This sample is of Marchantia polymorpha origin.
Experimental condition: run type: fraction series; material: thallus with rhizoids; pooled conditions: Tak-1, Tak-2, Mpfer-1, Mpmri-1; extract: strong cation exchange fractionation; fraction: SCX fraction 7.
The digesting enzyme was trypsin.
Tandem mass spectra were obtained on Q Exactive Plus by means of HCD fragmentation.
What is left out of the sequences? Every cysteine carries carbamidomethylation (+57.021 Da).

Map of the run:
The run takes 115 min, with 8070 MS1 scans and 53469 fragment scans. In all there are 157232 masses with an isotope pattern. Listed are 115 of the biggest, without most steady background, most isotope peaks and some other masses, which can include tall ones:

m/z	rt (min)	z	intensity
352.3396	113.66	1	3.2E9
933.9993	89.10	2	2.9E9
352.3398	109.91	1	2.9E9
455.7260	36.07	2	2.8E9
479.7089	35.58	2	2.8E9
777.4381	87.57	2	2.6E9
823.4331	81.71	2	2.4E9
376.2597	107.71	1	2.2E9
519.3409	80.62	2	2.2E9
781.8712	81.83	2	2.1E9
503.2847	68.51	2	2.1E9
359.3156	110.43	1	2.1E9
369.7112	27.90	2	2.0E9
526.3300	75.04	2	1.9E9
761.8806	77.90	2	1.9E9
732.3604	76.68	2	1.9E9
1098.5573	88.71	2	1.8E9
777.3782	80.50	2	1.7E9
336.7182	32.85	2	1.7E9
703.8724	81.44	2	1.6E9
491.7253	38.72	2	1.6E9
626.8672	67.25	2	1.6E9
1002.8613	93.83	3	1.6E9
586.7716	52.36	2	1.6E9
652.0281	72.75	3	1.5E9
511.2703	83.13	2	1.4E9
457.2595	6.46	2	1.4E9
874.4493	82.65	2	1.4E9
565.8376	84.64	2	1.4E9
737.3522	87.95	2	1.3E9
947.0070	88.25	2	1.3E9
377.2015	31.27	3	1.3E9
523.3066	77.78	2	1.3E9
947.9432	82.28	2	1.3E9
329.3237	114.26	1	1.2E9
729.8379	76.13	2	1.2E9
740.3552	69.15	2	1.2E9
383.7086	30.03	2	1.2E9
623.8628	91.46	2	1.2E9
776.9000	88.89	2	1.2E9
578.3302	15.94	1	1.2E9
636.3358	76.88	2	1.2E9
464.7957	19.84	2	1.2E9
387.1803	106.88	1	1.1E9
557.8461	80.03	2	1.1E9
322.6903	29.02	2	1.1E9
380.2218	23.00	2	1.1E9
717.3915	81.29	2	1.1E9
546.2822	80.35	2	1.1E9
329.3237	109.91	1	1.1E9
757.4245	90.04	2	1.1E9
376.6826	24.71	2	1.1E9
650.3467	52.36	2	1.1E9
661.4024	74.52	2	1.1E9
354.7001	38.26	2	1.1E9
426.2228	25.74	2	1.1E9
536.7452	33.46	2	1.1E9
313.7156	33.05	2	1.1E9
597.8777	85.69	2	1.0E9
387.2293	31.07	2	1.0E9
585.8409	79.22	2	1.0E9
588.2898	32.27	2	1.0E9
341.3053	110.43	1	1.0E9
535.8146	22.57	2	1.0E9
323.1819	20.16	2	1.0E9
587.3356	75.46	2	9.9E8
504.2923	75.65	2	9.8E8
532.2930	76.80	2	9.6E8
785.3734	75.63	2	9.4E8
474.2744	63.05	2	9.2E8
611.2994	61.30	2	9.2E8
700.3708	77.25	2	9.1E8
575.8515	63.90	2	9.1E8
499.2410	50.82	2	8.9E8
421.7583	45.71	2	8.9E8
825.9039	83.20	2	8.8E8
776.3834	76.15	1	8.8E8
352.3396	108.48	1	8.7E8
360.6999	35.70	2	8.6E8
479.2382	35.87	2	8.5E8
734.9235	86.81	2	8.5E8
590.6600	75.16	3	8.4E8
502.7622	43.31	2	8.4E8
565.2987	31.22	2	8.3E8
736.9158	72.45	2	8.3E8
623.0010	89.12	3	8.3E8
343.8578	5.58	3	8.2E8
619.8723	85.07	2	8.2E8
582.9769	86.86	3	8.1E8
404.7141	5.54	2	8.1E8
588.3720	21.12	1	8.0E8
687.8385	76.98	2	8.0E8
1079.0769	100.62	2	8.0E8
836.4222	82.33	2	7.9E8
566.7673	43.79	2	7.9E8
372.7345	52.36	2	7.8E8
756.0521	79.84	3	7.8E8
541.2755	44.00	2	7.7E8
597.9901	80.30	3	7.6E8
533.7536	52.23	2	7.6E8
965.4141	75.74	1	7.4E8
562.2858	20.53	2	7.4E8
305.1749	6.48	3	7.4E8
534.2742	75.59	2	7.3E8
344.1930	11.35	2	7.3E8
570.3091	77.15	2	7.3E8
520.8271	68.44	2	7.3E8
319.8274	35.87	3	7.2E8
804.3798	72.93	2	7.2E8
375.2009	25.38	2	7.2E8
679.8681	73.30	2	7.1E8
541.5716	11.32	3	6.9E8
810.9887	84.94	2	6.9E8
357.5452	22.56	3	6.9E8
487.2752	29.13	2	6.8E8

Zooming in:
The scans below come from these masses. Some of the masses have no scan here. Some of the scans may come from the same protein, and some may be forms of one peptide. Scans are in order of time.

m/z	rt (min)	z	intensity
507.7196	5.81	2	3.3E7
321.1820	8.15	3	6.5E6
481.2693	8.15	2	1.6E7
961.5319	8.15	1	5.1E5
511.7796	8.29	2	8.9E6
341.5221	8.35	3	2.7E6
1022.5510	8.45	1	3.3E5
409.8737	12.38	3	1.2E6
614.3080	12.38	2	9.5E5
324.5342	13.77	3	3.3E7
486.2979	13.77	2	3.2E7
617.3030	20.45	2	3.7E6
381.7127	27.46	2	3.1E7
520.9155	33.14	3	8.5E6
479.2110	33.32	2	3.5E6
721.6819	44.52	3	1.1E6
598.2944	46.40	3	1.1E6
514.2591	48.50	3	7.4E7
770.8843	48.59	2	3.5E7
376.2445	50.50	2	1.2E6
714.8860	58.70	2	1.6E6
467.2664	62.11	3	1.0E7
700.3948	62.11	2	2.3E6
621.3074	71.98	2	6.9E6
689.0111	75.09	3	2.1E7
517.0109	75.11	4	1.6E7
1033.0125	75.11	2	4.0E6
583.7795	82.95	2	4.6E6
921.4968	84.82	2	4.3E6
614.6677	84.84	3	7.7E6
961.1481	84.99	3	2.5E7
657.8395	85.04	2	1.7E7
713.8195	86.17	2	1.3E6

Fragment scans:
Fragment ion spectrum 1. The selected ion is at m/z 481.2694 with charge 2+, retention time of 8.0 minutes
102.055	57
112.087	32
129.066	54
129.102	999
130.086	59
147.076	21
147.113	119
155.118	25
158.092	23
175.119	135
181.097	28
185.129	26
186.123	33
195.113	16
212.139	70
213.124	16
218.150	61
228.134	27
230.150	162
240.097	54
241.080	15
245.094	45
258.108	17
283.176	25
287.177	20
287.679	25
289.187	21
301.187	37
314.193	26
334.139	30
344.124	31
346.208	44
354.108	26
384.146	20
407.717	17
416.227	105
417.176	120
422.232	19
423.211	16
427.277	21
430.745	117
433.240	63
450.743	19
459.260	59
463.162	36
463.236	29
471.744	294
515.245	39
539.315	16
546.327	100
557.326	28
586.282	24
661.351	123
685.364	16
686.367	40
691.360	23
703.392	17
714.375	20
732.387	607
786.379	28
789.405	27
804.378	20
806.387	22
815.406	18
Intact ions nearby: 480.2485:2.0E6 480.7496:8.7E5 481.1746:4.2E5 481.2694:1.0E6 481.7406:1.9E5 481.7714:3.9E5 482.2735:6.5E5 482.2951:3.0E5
Call: TKADLSGAAK (prob. 99%)
Marked peaks: 147.113 y1, 218.150 y2, 289.187 y3, 346.208 y4, 433.240 y5, 546.327 y6, 661.351 y7, 732.387 y8, 430.745 y9^2, 230.150 b2, 301.187 b3, 129.102 y1-H2O, 130.086 y1-NH3, 714.375 y8-H2O, 422.232 y9-NH3^2, 212.139 b2-H2O, 213.124 b2-NH3, 283.176 b3-H2O

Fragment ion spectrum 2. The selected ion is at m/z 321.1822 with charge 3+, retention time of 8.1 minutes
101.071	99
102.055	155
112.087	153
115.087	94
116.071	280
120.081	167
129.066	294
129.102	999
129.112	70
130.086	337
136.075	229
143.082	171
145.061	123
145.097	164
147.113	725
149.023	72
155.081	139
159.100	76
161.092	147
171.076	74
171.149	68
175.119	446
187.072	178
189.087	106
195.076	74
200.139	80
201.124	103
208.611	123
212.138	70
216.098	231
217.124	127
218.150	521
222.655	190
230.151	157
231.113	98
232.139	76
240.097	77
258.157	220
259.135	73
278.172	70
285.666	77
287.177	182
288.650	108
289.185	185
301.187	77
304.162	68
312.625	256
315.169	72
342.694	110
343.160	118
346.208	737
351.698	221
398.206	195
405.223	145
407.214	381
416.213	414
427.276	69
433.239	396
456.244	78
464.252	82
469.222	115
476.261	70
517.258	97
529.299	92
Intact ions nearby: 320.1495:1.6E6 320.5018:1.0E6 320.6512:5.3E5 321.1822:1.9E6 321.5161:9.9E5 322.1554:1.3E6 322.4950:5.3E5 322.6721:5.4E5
Same neutral mass as scan 1, in a different charge state and at about the same time. Shared peaks include that scan's b2, b3, y1, y2, y3, y4 and y5.
Call: TKADLSGAAK (prob. 99%)
Marked peaks: 147.113 y1, 218.150 y2, 289.185 y3, 145.097 y3^2, 346.208 y4, 433.239 y5, 217.124 y5^2, 230.151 b2, 301.187 b3, 416.213 b4, 208.611 b4^2, 529.299 b5, 129.102 y1-H2O, 130.086 y1-NH3, 200.139 y2-H2O, 201.124 y2-NH3, 212.138 b2-H2O, 398.206 b4-H2O, 216.098 int. SGA

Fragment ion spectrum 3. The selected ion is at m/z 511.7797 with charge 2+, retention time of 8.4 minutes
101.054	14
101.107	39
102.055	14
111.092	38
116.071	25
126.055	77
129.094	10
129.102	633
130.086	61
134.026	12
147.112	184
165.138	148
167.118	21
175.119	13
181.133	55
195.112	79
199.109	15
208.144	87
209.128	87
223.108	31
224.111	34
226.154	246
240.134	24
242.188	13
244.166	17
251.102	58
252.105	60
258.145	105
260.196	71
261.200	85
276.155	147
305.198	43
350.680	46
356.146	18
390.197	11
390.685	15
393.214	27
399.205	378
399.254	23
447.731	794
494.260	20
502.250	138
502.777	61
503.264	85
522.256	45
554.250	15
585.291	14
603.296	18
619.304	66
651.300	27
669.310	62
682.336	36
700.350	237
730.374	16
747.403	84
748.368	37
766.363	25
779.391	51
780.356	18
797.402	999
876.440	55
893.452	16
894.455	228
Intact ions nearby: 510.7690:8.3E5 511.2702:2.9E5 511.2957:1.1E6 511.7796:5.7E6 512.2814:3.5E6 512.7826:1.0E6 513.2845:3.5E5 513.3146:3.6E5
Call: KPPPTPEEK (prob. 99%)
Marked peaks: 147.112 y1, 276.155 y2, 502.250 y4, 603.296 y5, 700.350 y6, 350.680 y6^2, 797.402 y7, 399.205 y7^2, 894.455 y8, 447.731 y8^2, 226.154 b2, 747.403 b7, 876.440 b8, 129.102 y1-H2O, 130.086 y1-NH3, 258.145 y2-H2O, 585.291 y5-H2O, 682.336 y6-H2O, 779.391 y7-H2O, 390.197 y7-H2O^2, 208.144 b2-H2O, 209.128 b2-NH3, 305.198 b3-H2O, 730.374 b7-NH3, 101.107 a1, 502.777 prec-H2O^2, 503.264 prec-NH3^2, 167.118 int. PP-CO, 195.112 int. PP, 199.109 int. PT, 356.146 int. PEE, 393.214 int. PPPT, 522.256 int. PPTPE, 619.304 int. PPPTPE, 651.300 int. PPTPEE, 102.055 Imm-E

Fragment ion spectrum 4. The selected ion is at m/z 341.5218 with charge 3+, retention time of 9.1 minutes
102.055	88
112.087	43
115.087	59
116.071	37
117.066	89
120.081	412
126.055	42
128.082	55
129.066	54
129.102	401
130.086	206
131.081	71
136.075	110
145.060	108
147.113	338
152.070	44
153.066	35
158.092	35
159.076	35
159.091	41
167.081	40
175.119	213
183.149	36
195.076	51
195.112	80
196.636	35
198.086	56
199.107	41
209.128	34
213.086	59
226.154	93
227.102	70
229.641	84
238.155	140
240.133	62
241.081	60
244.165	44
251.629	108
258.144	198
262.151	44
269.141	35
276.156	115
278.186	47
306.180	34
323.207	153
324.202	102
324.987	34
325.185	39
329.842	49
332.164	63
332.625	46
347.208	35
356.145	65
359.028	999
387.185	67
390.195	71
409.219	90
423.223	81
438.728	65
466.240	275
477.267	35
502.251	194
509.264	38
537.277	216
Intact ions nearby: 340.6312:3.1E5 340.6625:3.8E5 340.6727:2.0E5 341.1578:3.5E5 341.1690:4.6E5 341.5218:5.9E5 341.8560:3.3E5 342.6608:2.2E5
Same neutral mass as scan 3, in a different charge state. The peaks in common include scan 3's b2, y1, y2 and y4.
Call: KPPPTPEEK (prob. 98%)
Marked peaks: 147.113 y1, 276.156 y2, 502.251 y4, 251.629 y4^2, 226.154 b2, 323.207 b3, 438.728 b8^2, 129.102 y1-H2O, 130.086 y1-NH3, 258.144 y2-H2O, 387.185 y3-H2O, 390.195 y7-H2O^2, 209.128 b2-NH3, 306.180 b3-NH3, 356.145 int. PEE, 102.055 Imm-E

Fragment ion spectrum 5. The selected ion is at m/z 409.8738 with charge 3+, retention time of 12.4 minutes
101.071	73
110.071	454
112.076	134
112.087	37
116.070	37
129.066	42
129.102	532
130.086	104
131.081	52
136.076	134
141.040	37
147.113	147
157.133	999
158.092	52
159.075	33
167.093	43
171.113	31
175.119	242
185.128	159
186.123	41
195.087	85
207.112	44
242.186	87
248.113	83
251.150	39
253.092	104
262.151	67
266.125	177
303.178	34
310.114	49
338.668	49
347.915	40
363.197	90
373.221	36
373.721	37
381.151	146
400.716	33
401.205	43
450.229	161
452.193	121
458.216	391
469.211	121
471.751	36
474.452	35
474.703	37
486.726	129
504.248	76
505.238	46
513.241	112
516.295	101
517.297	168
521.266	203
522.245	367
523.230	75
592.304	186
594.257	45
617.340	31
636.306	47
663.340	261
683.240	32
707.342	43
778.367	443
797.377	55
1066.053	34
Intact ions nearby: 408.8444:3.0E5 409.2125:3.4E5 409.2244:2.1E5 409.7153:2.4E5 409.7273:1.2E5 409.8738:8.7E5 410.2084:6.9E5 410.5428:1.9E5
Call: AIAGHDAAASTSR (prob. 99%)
Marked peaks: 175.119 y1, 262.151 y2, 363.197 y3, 450.229 y4, 521.266 y5, 592.304 y6, 663.340 y7, 778.367 y8, 458.216 y9^2, 486.726 y10^2, 522.245 y11^2, 185.128 b2, 636.306 b7, 707.342 b8, 158.092 y1-NH3, 513.241 y11-H2O^2, 157.133 a2, 101.071 int. AG-CO, 129.066 int. AG, 131.081 int. AS-CO, 159.075 int. AS, 167.093 int. GH-CO, 195.087 int. GH, 253.092 int. HD, 266.125 int. AGH, 310.114 int. GHD, 381.151 int. AGHD, 110.071 Imm-H, 112.087 Imm-R-NH3

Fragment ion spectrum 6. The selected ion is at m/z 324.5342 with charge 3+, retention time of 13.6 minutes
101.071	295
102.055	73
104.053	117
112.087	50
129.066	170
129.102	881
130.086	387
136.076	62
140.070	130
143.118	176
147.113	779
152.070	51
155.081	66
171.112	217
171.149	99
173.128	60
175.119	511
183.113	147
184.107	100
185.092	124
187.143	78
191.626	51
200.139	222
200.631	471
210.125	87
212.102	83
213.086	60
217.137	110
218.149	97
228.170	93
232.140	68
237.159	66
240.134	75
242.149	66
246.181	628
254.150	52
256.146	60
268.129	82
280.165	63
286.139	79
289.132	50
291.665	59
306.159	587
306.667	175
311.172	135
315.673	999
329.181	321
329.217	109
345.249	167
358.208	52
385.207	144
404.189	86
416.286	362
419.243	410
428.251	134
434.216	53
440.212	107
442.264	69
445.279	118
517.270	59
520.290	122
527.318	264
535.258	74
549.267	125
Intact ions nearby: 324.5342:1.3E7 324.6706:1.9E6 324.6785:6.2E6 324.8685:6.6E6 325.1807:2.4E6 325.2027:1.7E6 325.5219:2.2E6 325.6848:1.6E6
Call: AKEVQAVVK (prob. 99%)
Marked peaks: 147.113 y1, 246.181 y2, 345.249 y3, 173.128 y3^2, 416.286 y4, 200.139 b2, 329.181 b3, 428.251 b4, 129.102 y1-H2O, 130.086 y1-NH3, 228.170 y2-H2O, 527.318 y5-NH3, 442.264 y8-NH3^2, 183.113 b2-NH3, 311.172 b3-H2O, 101.071 Imm-Q, 102.055 Imm-E

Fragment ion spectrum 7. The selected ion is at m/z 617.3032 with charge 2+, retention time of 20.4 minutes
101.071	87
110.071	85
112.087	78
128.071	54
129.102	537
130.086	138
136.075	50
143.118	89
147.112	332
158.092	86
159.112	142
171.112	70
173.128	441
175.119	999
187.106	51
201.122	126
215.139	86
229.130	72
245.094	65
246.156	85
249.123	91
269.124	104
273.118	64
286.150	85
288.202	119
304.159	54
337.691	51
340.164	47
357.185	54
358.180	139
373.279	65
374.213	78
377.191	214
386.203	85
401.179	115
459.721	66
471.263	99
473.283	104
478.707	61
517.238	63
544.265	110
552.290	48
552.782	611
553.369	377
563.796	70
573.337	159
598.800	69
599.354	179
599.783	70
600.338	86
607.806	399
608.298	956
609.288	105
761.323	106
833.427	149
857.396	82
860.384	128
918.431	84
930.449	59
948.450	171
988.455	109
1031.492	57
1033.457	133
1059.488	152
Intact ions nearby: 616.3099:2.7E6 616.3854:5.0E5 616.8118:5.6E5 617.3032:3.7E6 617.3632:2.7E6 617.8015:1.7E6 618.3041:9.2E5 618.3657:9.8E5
Call: ERDSCIVQAR (prob. 99%)
Marked peaks: 175.119 y1, 246.156 y2, 374.213 y3, 473.283 y4, 833.427 y7, 948.450 y8, 552.782 y9^2, 286.150 b2, 401.179 b3, 761.323 b6, 860.384 b7, 988.455 b8, 1059.488 b9, 158.092 y1-NH3, 229.130 y2-NH3, 357.185 y3-NH3, 930.449 y8-H2O, 544.265 y9-NH3^2, 269.124 b2-NH3, 1031.492 a9, 608.298 prec-H2O^2, 101.071 Imm-Q, 112.087 Imm-R-NH3

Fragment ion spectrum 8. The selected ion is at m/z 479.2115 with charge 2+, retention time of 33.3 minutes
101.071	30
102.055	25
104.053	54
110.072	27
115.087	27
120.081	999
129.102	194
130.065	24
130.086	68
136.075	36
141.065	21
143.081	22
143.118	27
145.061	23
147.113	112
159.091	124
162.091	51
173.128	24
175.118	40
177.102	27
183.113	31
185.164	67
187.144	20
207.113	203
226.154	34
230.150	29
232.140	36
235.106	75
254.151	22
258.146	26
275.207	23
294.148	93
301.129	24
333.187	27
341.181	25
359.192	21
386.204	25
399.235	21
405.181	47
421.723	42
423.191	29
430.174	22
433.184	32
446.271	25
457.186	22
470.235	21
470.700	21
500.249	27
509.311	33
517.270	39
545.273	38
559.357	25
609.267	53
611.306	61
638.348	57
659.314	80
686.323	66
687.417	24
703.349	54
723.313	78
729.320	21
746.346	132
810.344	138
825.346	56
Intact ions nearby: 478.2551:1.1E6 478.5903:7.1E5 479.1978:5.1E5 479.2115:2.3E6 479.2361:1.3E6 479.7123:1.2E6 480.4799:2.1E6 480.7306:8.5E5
Call: FSNWEM(+15.99)K (prob. 99%)
Marked peaks: 147.113 y1, 294.148 y2, 423.191 y3, 609.267 y4, 723.313 y5, 810.344 y6, 235.106 b2, 129.102 y1-H2O, 130.086 y1-NH3, 230.150 y2-CH4SO, 359.192 y3-CH4SO, 405.181 y3-H2O, 545.273 y4-CH4SO, 659.314 y5-CH4SO, 746.346 y6-CH4SO, 207.113 a2, 470.700 prec-NH3^2, 301.129 int. NW, 430.174 int. NWE, 102.055 Imm-E, 104.053 Imm-M, 120.081 Imm-F, 159.091 Imm-W

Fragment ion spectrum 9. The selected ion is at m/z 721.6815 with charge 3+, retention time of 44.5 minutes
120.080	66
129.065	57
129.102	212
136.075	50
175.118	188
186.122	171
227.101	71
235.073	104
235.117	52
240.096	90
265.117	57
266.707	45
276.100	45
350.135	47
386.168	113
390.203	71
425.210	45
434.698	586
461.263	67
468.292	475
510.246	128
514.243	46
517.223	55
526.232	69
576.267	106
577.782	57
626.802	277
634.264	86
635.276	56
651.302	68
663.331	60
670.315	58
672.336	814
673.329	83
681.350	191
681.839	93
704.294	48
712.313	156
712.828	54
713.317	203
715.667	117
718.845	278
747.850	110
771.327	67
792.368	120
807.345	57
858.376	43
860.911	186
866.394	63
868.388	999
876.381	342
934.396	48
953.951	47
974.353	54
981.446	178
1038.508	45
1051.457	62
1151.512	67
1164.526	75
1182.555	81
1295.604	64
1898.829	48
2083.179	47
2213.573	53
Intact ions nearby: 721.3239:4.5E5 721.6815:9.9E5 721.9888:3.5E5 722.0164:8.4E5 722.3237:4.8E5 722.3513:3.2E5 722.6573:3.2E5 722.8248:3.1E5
Call: EQGKPEPESSLIPHEDSQR (prob. 90%)
Marked peaks: 175.118 y1, 390.203 y3, 634.264 y5, 771.327 y6, 386.168 y6^2, 868.388 y7, 434.698 y7^2, 747.850 y13^2, 860.911 y15^2, 1182.555 b11, 240.096 b2-H2O, 425.210 b4-H2O, 651.302 b6-H2O, 1051.457 b10-H2O, 526.232 b10-H2O^2, 1164.526 b11-H2O, 715.667 prec-H2O^3, 514.243 int. PESSL

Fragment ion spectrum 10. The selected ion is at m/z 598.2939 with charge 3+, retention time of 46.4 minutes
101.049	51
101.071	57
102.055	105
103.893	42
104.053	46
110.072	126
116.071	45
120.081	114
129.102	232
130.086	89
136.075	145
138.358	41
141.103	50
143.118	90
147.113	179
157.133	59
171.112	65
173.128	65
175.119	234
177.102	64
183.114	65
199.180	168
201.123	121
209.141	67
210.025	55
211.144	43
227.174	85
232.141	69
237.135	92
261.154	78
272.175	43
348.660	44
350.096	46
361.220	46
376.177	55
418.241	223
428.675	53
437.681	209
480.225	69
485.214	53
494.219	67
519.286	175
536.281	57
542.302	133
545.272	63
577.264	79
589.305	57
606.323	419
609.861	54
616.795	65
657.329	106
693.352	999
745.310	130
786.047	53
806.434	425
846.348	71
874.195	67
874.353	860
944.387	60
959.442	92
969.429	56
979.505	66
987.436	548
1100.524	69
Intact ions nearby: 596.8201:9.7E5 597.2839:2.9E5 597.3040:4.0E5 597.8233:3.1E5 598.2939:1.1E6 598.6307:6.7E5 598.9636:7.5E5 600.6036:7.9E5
Call: QDRESEEIISSTGSVR (prob. 99%)
Marked peaks: 175.119 y1, 361.220 y3, 418.241 y4, 519.286 y5, 606.323 y6, 693.352 y7, 806.434 y8, 589.305 y11^2, 745.310 b6, 874.353 b7, 437.681 b7^2, 987.436 b8, 494.219 b8^2, 1100.524 b9, 428.675 b7-H2O^2, 969.429 b8-H2O, 485.214 b8-H2O^2, 101.071 a1, 959.442 a8, 173.128 int. IS-CO, 183.114 int. IS-H2O, 199.180 int. II-CO, 201.123 int. IS, 227.174 int. II, 102.055 Imm-E

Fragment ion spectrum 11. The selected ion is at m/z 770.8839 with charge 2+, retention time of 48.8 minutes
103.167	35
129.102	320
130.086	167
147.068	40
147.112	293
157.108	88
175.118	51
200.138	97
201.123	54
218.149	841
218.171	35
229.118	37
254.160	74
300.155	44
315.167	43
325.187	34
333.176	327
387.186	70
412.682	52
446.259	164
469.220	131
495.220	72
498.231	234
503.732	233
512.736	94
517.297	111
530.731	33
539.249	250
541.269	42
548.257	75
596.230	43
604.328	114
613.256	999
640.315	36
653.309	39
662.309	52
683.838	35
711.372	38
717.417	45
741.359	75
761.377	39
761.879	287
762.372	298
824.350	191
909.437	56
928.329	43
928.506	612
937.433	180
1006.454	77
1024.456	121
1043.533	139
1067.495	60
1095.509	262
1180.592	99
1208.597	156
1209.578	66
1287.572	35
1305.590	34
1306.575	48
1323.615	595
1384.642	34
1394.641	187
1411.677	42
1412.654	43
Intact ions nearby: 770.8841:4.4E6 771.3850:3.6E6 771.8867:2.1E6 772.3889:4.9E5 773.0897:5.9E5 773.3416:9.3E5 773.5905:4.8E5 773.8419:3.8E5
Call: RPEDDPNLSALDAK (prob. 99%)
Marked peaks: 147.112 y1, 218.149 y2, 333.176 y3, 446.259 y4, 517.297 y5, 604.328 y6, 717.417 y7, 928.506 y9, 1043.533 y10, 1384.642 y13, 254.160 b2, 498.231 b4, 613.256 b5, 824.350 b7, 412.682 b7^2, 937.433 b8, 469.220 b8^2, 1024.456 b9, 512.736 b9^2, 1095.509 b10, 548.257 b10^2, 1208.597 b11, 1323.615 b12, 662.309 b12^2, 1394.641 b13, 129.102 y1-H2O, 130.086 y1-NH3, 200.138 y2-H2O, 201.123 y2-NH3, 315.167 y3-H2O, 596.230 b5-NH3, 1006.454 b9-H2O, 503.732 b9-H2O^2, 539.249 b10-H2O^2, 1305.590 b12-H2O, 1306.575 b12-NH3, 653.309 b12-H2O^2, 909.437 a8, 1180.592 a11, 761.879 prec-H2O^2, 762.372 prec-NH3^2, 229.118 int. LD, 300.155 int. ALD, 325.187 int. PNL, 387.186 int. SALD

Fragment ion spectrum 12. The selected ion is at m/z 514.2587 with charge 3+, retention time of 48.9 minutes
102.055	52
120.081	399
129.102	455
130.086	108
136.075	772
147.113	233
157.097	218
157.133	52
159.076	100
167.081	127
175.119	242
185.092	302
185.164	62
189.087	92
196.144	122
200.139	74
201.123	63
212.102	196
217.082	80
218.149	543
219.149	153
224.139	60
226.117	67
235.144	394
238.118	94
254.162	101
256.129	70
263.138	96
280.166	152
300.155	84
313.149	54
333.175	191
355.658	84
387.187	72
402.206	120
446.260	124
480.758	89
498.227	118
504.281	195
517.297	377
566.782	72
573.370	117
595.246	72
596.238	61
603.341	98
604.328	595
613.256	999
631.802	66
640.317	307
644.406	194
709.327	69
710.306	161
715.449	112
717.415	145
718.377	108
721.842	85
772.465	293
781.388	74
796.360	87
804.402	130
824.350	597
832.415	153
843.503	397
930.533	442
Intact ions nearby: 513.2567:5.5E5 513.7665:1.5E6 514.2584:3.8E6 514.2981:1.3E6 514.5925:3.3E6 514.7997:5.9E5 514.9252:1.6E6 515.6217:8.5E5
The same neutral mass as scan 11, in a different charge state and at about the same time. Recurring here: scan 11's b7, y1, y2, y3, y4, y5, y6 and y7.
Call: RPEDDPNLSALDAK (prob. 99%)
Marked peaks: 147.113 y1, 218.149 y2, 333.175 y3, 446.260 y4, 517.297 y5, 604.328 y6, 717.415 y7, 254.162 b2, 498.227 b4, 613.256 b5, 710.306 b6, 355.658 b6^2, 824.350 b7, 129.102 y1-H2O, 130.086 y1-NH3, 200.139 y2-H2O, 201.123 y2-NH3, 595.246 b5-H2O, 796.360 a7, 300.155 int. ALD, 387.187 int. SALD, 102.055 Imm-E

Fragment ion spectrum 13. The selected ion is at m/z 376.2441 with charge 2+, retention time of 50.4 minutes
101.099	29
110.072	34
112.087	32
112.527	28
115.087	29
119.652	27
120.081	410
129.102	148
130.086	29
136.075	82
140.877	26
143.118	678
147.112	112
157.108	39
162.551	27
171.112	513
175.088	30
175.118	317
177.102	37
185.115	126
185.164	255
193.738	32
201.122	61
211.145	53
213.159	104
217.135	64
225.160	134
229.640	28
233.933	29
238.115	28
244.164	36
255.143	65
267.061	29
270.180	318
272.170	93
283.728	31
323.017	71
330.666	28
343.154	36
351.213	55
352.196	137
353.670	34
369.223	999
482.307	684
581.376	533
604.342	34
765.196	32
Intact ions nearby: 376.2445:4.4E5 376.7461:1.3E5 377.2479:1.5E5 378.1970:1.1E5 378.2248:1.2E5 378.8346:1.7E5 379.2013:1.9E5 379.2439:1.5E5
Call: GLVLPPR (prob. 99%)
Marked peaks: 175.118 y1, 272.170 y2, 369.223 y3, 482.307 y4, 581.376 y5, 171.112 b2, 270.180 b3, 157.108 y1-H2O, 255.143 y2-NH3, 351.213 y3-H2O, 352.196 y3-NH3, 143.118 a2, 185.164 int. LV-CO, 211.145 int. LP, 213.159 int. LV, 112.087 Imm-R-NH3

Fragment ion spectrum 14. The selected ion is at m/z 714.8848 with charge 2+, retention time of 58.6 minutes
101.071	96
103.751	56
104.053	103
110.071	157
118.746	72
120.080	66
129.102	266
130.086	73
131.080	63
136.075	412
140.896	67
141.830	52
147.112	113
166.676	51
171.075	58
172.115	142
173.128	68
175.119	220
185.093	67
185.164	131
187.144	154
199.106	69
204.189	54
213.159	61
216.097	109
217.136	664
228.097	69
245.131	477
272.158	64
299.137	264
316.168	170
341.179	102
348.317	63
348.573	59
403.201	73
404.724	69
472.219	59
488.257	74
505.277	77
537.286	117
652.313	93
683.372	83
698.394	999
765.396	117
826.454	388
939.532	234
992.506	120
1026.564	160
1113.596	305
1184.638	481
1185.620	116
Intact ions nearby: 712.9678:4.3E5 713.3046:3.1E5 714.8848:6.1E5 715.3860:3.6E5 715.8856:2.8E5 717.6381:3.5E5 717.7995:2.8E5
Call: MIASSIQPIQNAR (prob. 99%)
Marked peaks: 175.119 y1, 488.257 y4, 698.394 y6, 826.454 y7, 939.532 y8, 1026.564 y9, 1113.596 y10, 1184.638 y11, 245.131 b2, 316.168 b3, 403.201 b4, 505.277 y9-NH3^2, 472.219 b5-H2O, 217.136 a2, 272.158 int. IAS, 101.071 Imm-Q, 104.053 Imm-M

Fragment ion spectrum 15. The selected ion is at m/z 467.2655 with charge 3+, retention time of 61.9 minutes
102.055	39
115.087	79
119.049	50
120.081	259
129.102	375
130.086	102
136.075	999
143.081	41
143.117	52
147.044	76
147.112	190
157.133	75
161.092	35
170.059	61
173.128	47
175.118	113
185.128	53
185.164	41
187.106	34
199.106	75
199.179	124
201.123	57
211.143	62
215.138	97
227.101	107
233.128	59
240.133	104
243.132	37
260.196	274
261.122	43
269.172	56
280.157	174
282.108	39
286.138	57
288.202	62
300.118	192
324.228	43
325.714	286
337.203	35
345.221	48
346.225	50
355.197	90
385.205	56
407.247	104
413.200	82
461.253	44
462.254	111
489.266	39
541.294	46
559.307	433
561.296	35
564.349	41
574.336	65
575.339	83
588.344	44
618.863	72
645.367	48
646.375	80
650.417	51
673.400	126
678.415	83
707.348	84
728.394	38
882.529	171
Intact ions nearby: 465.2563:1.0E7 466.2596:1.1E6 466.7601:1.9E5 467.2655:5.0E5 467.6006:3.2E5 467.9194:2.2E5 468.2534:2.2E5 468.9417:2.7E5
Call: YPEKPLLPSDLK (prob. 99%)
Marked peaks: 147.112 y1, 260.196 y2, 462.254 y4, 559.307 y5, 280.157 y5^2, 882.529 y8, 618.863 y11^2, 261.122 b2, 728.394 b6, 129.102 y1-H2O, 130.086 y1-NH3, 541.294 y5-H2O, 461.253 b8-NH3^2, 233.128 a2, 199.106 int. PE-CO, 211.143 int. PL, 227.101 int. PE, 282.108 int. PSD-H2O, 300.118 int. PSD, 324.228 int. PLL, 355.197 int. PEK, 413.200 int. LPSD, 678.415 int. PEKPLL, 102.055 Imm-E, 136.075 Imm-Y

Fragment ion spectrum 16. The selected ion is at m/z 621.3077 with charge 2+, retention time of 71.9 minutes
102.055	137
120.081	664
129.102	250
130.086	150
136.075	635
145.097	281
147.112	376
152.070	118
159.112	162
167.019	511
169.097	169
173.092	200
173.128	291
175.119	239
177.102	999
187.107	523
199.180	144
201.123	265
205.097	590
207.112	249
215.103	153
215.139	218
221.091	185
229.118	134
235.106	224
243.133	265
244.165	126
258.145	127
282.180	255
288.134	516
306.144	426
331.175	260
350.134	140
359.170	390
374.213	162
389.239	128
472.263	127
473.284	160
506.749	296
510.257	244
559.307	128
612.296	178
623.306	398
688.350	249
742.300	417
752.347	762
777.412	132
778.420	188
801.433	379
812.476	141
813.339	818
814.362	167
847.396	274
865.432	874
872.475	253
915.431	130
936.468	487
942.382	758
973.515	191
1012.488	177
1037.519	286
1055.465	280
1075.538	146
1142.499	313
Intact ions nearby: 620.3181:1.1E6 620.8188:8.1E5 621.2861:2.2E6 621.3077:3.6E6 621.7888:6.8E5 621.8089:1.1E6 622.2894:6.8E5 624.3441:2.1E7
Call: GFTALESM(+15.99)LEK (prob. 99%)
Marked peaks: 147.112 y1, 389.239 y3, 623.306 y5, 752.347 y6, 865.432 y7, 936.468 y8, 1037.519 y9, 205.097 b2, 306.144 b3, 129.102 y1-H2O, 130.086 y1-NH3, 258.145 y2-H2O, 559.307 y5-CH4SO, 688.350 y6-CH4SO, 801.433 y7-CH4SO, 872.475 y8-CH4SO, 973.515 y9-CH4SO, 510.257 y9-H2O^2, 288.134 b3-H2O, 359.170 b4-H2O, 177.102 a2, 612.296 prec-H2O^2, 102.055 Imm-E, 120.081 Imm-F

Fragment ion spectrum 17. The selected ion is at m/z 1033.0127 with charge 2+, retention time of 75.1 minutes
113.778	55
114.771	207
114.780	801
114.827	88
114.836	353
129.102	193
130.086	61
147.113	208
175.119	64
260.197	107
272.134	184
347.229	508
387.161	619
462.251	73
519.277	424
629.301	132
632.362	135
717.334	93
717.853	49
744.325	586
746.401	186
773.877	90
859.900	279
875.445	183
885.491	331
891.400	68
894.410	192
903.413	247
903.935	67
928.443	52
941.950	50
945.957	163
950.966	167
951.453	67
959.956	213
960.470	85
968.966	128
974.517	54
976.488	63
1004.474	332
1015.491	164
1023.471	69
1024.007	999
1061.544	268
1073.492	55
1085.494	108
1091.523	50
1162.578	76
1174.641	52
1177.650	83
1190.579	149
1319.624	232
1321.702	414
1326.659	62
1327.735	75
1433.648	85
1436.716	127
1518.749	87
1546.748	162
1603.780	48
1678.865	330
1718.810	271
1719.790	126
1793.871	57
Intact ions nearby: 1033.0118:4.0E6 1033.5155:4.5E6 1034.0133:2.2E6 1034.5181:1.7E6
Call: RDDGGKDFISVENIGDSIK (prob. 99%)
Marked peaks: 147.113 y1, 260.197 y2, 347.229 y3, 462.251 y4, 519.277 y5, 632.362 y6, 746.401 y7, 875.445 y8, 974.517 y9, 1061.544 y10, 1174.641 y11, 1321.702 y12, 1436.716 y13, 1678.865 y16, 1793.871 y17, 272.134 b2, 387.161 b3, 629.301 b6, 744.325 b7, 891.400 b8, 1004.474 b9, 1091.523 b10, 1190.579 b11, 1319.624 b12, 1433.648 b13, 717.334 b13^2, 1546.748 b14, 773.877 b14^2, 1603.780 b15, 1718.810 b16, 859.900 b16^2, 903.413 b17^2, 959.956 b18^2, 129.102 y1-H2O, 130.086 y1-NH3, 945.957 y18-H2O^2, 1073.492 b10-H2O, 894.410 b17-H2O^2, 950.966 b18-H2O^2, 951.453 b18-NH3^2, 976.488 a9, 1162.578 a11, 1518.749 a14, 1024.007 prec-H2O^2

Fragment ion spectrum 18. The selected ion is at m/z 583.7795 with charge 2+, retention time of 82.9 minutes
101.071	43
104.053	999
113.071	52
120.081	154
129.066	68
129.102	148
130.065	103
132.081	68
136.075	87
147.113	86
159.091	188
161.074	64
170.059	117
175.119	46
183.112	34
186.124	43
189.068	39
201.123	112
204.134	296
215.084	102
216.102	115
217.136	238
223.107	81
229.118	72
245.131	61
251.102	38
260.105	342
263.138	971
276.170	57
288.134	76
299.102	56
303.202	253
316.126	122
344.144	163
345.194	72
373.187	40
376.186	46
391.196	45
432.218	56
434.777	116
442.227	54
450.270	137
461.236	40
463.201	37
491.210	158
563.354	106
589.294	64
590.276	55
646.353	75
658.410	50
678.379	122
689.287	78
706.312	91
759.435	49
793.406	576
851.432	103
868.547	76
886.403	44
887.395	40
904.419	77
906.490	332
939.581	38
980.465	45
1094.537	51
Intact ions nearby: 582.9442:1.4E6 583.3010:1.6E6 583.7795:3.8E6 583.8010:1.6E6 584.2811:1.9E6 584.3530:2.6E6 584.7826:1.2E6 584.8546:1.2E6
Call: WEFKDPTPF (prob. 98%)
Marked peaks: 263.138 y2, 461.236 y4, 851.432 y7, 980.465 y8, 316.126 b2, 463.201 b3, 706.312 b5, 904.419 b7, 689.287 b5-NH3, 886.403 b7-H2O, 887.395 b7-NH3, 288.134 a2, 391.196 int. FKD, 442.227 int. KDPT, 120.081 Imm-F, 159.091 Imm-W

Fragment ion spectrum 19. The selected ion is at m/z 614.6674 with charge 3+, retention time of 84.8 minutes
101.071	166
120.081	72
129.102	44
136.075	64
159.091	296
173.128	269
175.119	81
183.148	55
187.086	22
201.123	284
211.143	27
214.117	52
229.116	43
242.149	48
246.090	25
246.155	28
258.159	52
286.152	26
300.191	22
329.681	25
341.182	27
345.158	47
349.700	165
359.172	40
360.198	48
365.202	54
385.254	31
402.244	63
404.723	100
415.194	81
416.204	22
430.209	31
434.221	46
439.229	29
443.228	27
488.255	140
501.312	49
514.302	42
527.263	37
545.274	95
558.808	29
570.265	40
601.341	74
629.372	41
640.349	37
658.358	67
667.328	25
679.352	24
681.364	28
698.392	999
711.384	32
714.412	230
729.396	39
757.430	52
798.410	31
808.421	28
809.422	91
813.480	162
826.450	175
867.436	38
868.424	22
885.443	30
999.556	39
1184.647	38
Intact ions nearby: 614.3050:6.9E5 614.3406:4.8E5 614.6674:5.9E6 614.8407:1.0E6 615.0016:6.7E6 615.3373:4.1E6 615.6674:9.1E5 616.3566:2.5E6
Compared with scan 14, the neutral mass is about 413.23 Da heavier. The peaks in common include scan 14's y1, y4, y6 and y7. Moved by the same mass: that scan's b2 to 658.358 (b6 here), b3 to 729.396 (b7 here).
Call: TVVNMIASSIQPIQNAR (prob. 99%)
Marked peaks: 175.119 y1, 246.155 y2, 360.198 y3, 488.255 y4, 601.341 y5, 698.392 y6, 349.700 y6^2, 826.450 y7, 201.123 b2, 300.191 b3, 545.274 b5, 658.358 b6, 729.396 b7, 681.364 y6-NH3, 341.182 y6-NH3^2, 809.422 y7-NH3, 527.263 b5-H2O, 640.349 b6-H2O, 711.384 b7-H2O, 798.410 b8-H2O, 885.443 b9-H2O, 173.128 a2, 183.148 int. PI-CO, 211.143 int. PI, 214.117 int. VN, 242.149 int. IQ, 246.090 int. NM, 345.158 int. VNM, 359.172 int. NMI, 430.209 int. NMIA, 101.071 Imm-Q

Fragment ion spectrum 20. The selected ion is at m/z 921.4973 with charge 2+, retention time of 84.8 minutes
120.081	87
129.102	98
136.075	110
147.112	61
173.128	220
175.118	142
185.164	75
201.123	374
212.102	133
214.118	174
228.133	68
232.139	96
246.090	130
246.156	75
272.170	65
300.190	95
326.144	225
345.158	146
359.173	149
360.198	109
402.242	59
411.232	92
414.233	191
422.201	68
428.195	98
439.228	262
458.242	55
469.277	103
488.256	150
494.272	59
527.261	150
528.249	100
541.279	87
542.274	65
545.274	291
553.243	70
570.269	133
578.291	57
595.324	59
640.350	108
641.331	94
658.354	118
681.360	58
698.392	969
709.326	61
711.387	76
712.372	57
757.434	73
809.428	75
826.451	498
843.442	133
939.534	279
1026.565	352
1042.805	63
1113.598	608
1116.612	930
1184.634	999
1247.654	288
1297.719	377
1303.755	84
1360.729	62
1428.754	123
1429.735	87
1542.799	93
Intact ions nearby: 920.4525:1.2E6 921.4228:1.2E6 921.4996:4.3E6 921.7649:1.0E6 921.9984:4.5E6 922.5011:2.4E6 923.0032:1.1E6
Same neutral mass as scan 19, at another charge and at about the same time. Recurring here: scan 19's b5, b6, y1, y2, y3, y4, y6 and y7.
Call: TVVNMIASSIQPIQNAR (prob. 99%)
Marked peaks: 175.118 y1, 246.156 y2, 360.198 y3, 488.256 y4, 698.392 y6, 826.451 y7, 939.534 y8, 1026.565 y9, 1113.598 y10, 1184.634 y11, 1297.719 y12, 1428.754 y13, 1542.799 y14, 201.123 b2, 300.190 b3, 414.233 b4, 545.274 b5, 658.354 b6, 681.360 y6-NH3, 809.428 y7-NH3, 527.261 b5-H2O, 528.249 b5-NH3, 640.350 b6-H2O, 641.331 b6-NH3, 711.387 b7-H2O, 712.372 b7-NH3, 173.128 a2, 214.118 int. VN, 246.090 int. NM, 345.158 int. VNM, 359.173 int. NMI, 458.242 int. VNMI

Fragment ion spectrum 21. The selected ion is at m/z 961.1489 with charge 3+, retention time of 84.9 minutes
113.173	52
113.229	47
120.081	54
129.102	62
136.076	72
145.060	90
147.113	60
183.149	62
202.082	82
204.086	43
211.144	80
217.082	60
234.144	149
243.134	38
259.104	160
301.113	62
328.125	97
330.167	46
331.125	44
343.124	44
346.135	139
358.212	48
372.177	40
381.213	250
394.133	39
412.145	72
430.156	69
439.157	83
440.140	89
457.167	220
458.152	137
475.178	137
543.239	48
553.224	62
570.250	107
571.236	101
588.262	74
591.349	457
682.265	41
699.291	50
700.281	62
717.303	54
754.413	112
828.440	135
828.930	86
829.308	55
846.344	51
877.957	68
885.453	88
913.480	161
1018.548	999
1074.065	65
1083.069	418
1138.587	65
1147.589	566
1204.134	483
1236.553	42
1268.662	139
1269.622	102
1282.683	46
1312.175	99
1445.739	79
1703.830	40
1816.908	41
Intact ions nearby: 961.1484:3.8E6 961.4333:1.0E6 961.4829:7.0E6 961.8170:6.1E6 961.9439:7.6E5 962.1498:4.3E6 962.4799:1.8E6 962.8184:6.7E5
Call: SGNSELEEPIAVRPTSETVMYPIFSK (prob. 99%)
Marked peaks: 147.113 y1, 234.144 y2, 381.213 y3, 591.349 y5, 754.413 y6, 885.453 y7, 877.957 y15^2, 913.480 y16^2, 1018.548 y18^2, 1083.069 y19^2, 1147.589 y20^2, 1204.134 y21^2, 1268.662 y22^2, 1312.175 y23^2, 145.060 b2, 259.104 b3, 346.135 b4, 475.178 b5, 588.262 b6, 717.303 b7, 846.344 b8, 129.102 y1-H2O, 1074.065 y19-H2O^2, 1138.587 y20-H2O^2, 328.125 b4-H2O, 457.167 b5-H2O, 458.152 b5-NH3, 570.250 b6-H2O, 571.236 b6-NH3, 699.291 b7-H2O, 700.281 b7-NH3, 183.149 int. PI-CO, 202.082 int. NS, 211.144 int. PI, 217.082 int. SE, 243.134 int. EL, 330.167 int. SEL, 331.125 int. NSE, 358.212 int. PIF, 372.177 int. ELE, 120.081 Imm-F, 136.076 Imm-Y

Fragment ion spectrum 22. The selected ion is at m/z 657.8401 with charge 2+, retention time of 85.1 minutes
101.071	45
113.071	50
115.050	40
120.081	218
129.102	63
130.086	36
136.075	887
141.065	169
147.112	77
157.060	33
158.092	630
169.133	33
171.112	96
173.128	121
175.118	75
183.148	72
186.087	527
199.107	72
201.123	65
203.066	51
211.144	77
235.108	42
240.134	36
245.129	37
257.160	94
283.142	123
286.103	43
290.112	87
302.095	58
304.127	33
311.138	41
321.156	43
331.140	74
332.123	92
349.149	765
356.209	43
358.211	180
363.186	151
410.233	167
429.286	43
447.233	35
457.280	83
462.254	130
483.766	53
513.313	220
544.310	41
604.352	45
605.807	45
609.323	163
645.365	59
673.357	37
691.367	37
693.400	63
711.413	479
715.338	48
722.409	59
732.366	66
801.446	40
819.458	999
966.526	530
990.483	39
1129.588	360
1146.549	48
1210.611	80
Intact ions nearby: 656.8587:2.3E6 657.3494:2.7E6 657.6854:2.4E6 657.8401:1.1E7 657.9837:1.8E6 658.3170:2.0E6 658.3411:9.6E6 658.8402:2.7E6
Call: NAYFPLFVSEK (prob. 99%)
Marked peaks: 147.112 y1, 363.186 y3, 462.254 y4, 609.323 y5, 722.409 y6, 819.458 y7, 410.233 y7^2, 966.526 y8, 483.766 y8^2, 1129.588 y9, 186.087 b2, 349.149 b3, 129.102 y1-H2O, 130.086 y1-NH3, 801.446 y7-H2O, 331.140 b3-H2O, 332.123 b3-NH3, 158.092 a2, 321.156 a3, 183.148 int. PL-CO, 211.144 int. PL, 235.108 int. AY, 245.129 int. FP, 283.142 int. YF-CO, 311.138 int. YF, 358.211 int. FPL, 457.280 int. PLFV, 544.310 int. PLFVS, 673.357 int. PLFVSE, 120.081 Imm-F, 136.075 Imm-Y

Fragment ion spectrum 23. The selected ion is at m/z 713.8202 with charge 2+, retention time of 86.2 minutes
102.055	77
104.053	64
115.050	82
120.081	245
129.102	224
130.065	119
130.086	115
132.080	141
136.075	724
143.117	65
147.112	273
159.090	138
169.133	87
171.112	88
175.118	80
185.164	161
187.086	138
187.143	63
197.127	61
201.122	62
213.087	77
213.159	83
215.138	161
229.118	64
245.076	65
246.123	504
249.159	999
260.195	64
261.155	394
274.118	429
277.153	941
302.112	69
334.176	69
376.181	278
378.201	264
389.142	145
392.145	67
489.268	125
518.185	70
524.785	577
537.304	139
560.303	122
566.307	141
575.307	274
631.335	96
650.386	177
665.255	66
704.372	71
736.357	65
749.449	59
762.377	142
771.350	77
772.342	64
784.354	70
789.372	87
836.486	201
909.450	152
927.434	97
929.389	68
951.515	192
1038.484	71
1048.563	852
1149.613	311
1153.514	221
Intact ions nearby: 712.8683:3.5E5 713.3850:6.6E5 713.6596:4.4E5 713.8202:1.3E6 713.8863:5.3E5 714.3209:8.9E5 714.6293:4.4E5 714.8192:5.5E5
Call: SWDEFMAALN(+0.98)NK (prob. 95%)
Marked peaks: 147.112 y1, 261.155 y2, 376.181 y3, 489.268 y4, 560.303 y5, 631.335 y6, 762.377 y7, 909.450 y8, 1038.484 y9, 1153.514 y10, 274.118 b2, 389.142 b3, 518.185 b4, 665.255 b5, 129.102 y1-H2O, 130.086 y1-NH3, 246.123 a2, 392.145 int. DEF, 102.055 Imm-E, 104.053 Imm-M, 120.081 Imm-F, 159.090 Imm-W

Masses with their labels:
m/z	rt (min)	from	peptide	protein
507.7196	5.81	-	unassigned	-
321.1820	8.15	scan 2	TKADLSGAAK	proline--tRNA ligase (A0A176VDQ2)
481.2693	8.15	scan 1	TKADLSGAAK	proline--tRNA ligase (A0A176VDQ2)
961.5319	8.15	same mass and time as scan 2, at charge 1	TKADLSGAAK	proline--tRNA ligase (A0A176VDQ2)
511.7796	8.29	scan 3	KPPPTPEEK	Uncharacterized protein (A0A176WBD5)
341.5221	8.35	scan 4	KPPPTPEEK	Uncharacterized protein (A0A176WBD5)
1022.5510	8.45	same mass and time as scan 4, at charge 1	KPPPTPEEK	Uncharacterized protein (A0A176WBD5)
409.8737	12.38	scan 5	AIAGHDAAASTSR	Uncharacterized protein (A0AAF6B1C5)
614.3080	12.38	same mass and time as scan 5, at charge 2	AIAGHDAAASTSR	Uncharacterized protein (A0AAF6B1C5)
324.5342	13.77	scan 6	AKEVQAVVK	Uncharacterized protein (A0A176WBD5)
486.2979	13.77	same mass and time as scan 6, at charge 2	AKEVQAVVK	Uncharacterized protein (A0A176WBD5)
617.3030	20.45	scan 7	ERDSCIVQAR	proline--tRNA ligase (A0A176VDQ2)
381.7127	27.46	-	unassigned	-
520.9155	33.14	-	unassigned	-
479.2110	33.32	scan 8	FSNWEM(+15.99)K	proline--tRNA ligase (A0A176VDQ2)
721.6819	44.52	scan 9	EQGKPEPESSLIPHEDSQR	Uncharacterized protein (A0AAF6B1C5)
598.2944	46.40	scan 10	QDRESEEIISSTGSVR	Uncharacterized protein (A0AAF6B1C5)
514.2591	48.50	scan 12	RPEDDPNLSALDAK	Uncharacterized protein (A0A176WBD5)
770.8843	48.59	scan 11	RPEDDPNLSALDAK	Uncharacterized protein (A0A176WBD5)
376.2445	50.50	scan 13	GLVLPPR	proline--tRNA ligase (A0A176VDQ2)
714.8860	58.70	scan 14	MIASSIQPIQNAR	glutathione transferase (A0A176WF49)
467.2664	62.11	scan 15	YPEKPLLPSDLK	glutathione transferase (A0A176WF49)
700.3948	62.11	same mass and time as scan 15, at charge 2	YPEKPLLPSDLK	glutathione transferase (A0A176WF49)
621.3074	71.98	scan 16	GFTALESM(+15.99)LEK	glutathione transferase (A0A176WF49)
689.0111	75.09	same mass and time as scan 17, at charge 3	RDDGGKDFISVENIGDSIK	proline--tRNA ligase (A0A176VDQ2)
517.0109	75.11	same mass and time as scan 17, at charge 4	RDDGGKDFISVENIGDSIK	proline--tRNA ligase (A0A176VDQ2)
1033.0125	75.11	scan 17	RDDGGKDFISVENIGDSIK	proline--tRNA ligase (A0A176VDQ2)
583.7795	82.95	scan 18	WEFKDPTPF	proline--tRNA ligase (A0A176VDQ2)
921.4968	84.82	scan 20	TVVNMIASSIQPIQNAR	glutathione transferase (A0A176WF49)
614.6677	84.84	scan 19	TVVNMIASSIQPIQNAR	glutathione transferase (A0A176WF49)
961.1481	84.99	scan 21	SGNSELEEPIAVRPTSETVMYPIFSK	proline--tRNA ligase (A0A176VDQ2)
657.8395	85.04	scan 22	NAYFPLFVSEK	proline--tRNA ligase (A0A176VDQ2)
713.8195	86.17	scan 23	SWDEFMAALN(+0.98)NK	proline--tRNA ligase (A0A176VDQ2)

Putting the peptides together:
- Scans 1, 2, 7, 8, 13, 17, 18, 21, 22 and 23: 9 peptides of proline--tRNA ligase (AXG93_4448s1320, A0A176VDQ2). These scans cover residues 117-127, 149-174, 195-203, 332-338, 391-397, 420-438, 455-476 and 497-506 of its 540 residues.
- Scans 3, 4, 6, 11 and 12: 3 peptides of Uncharacterized protein (AXG93_4486s1060, A0A176WBD5). These scans cover residues 252-274 and 296-304 of its 315 residues.
- Scans 5, 9 and 10: 3 peptides of Uncharacterized protein (Mp_3g16150, A0AAF6B1C5). These scans cover residues 108-142 and 578-590 of its 677 residues.
- Scans 14, 15, 16, 19 and 20: 4 peptides of glutathione transferase (AXG93_4874s1100, A0A176WF49). These scans cover residues 92-103, 110-126 and 151-161 of its 411 residues.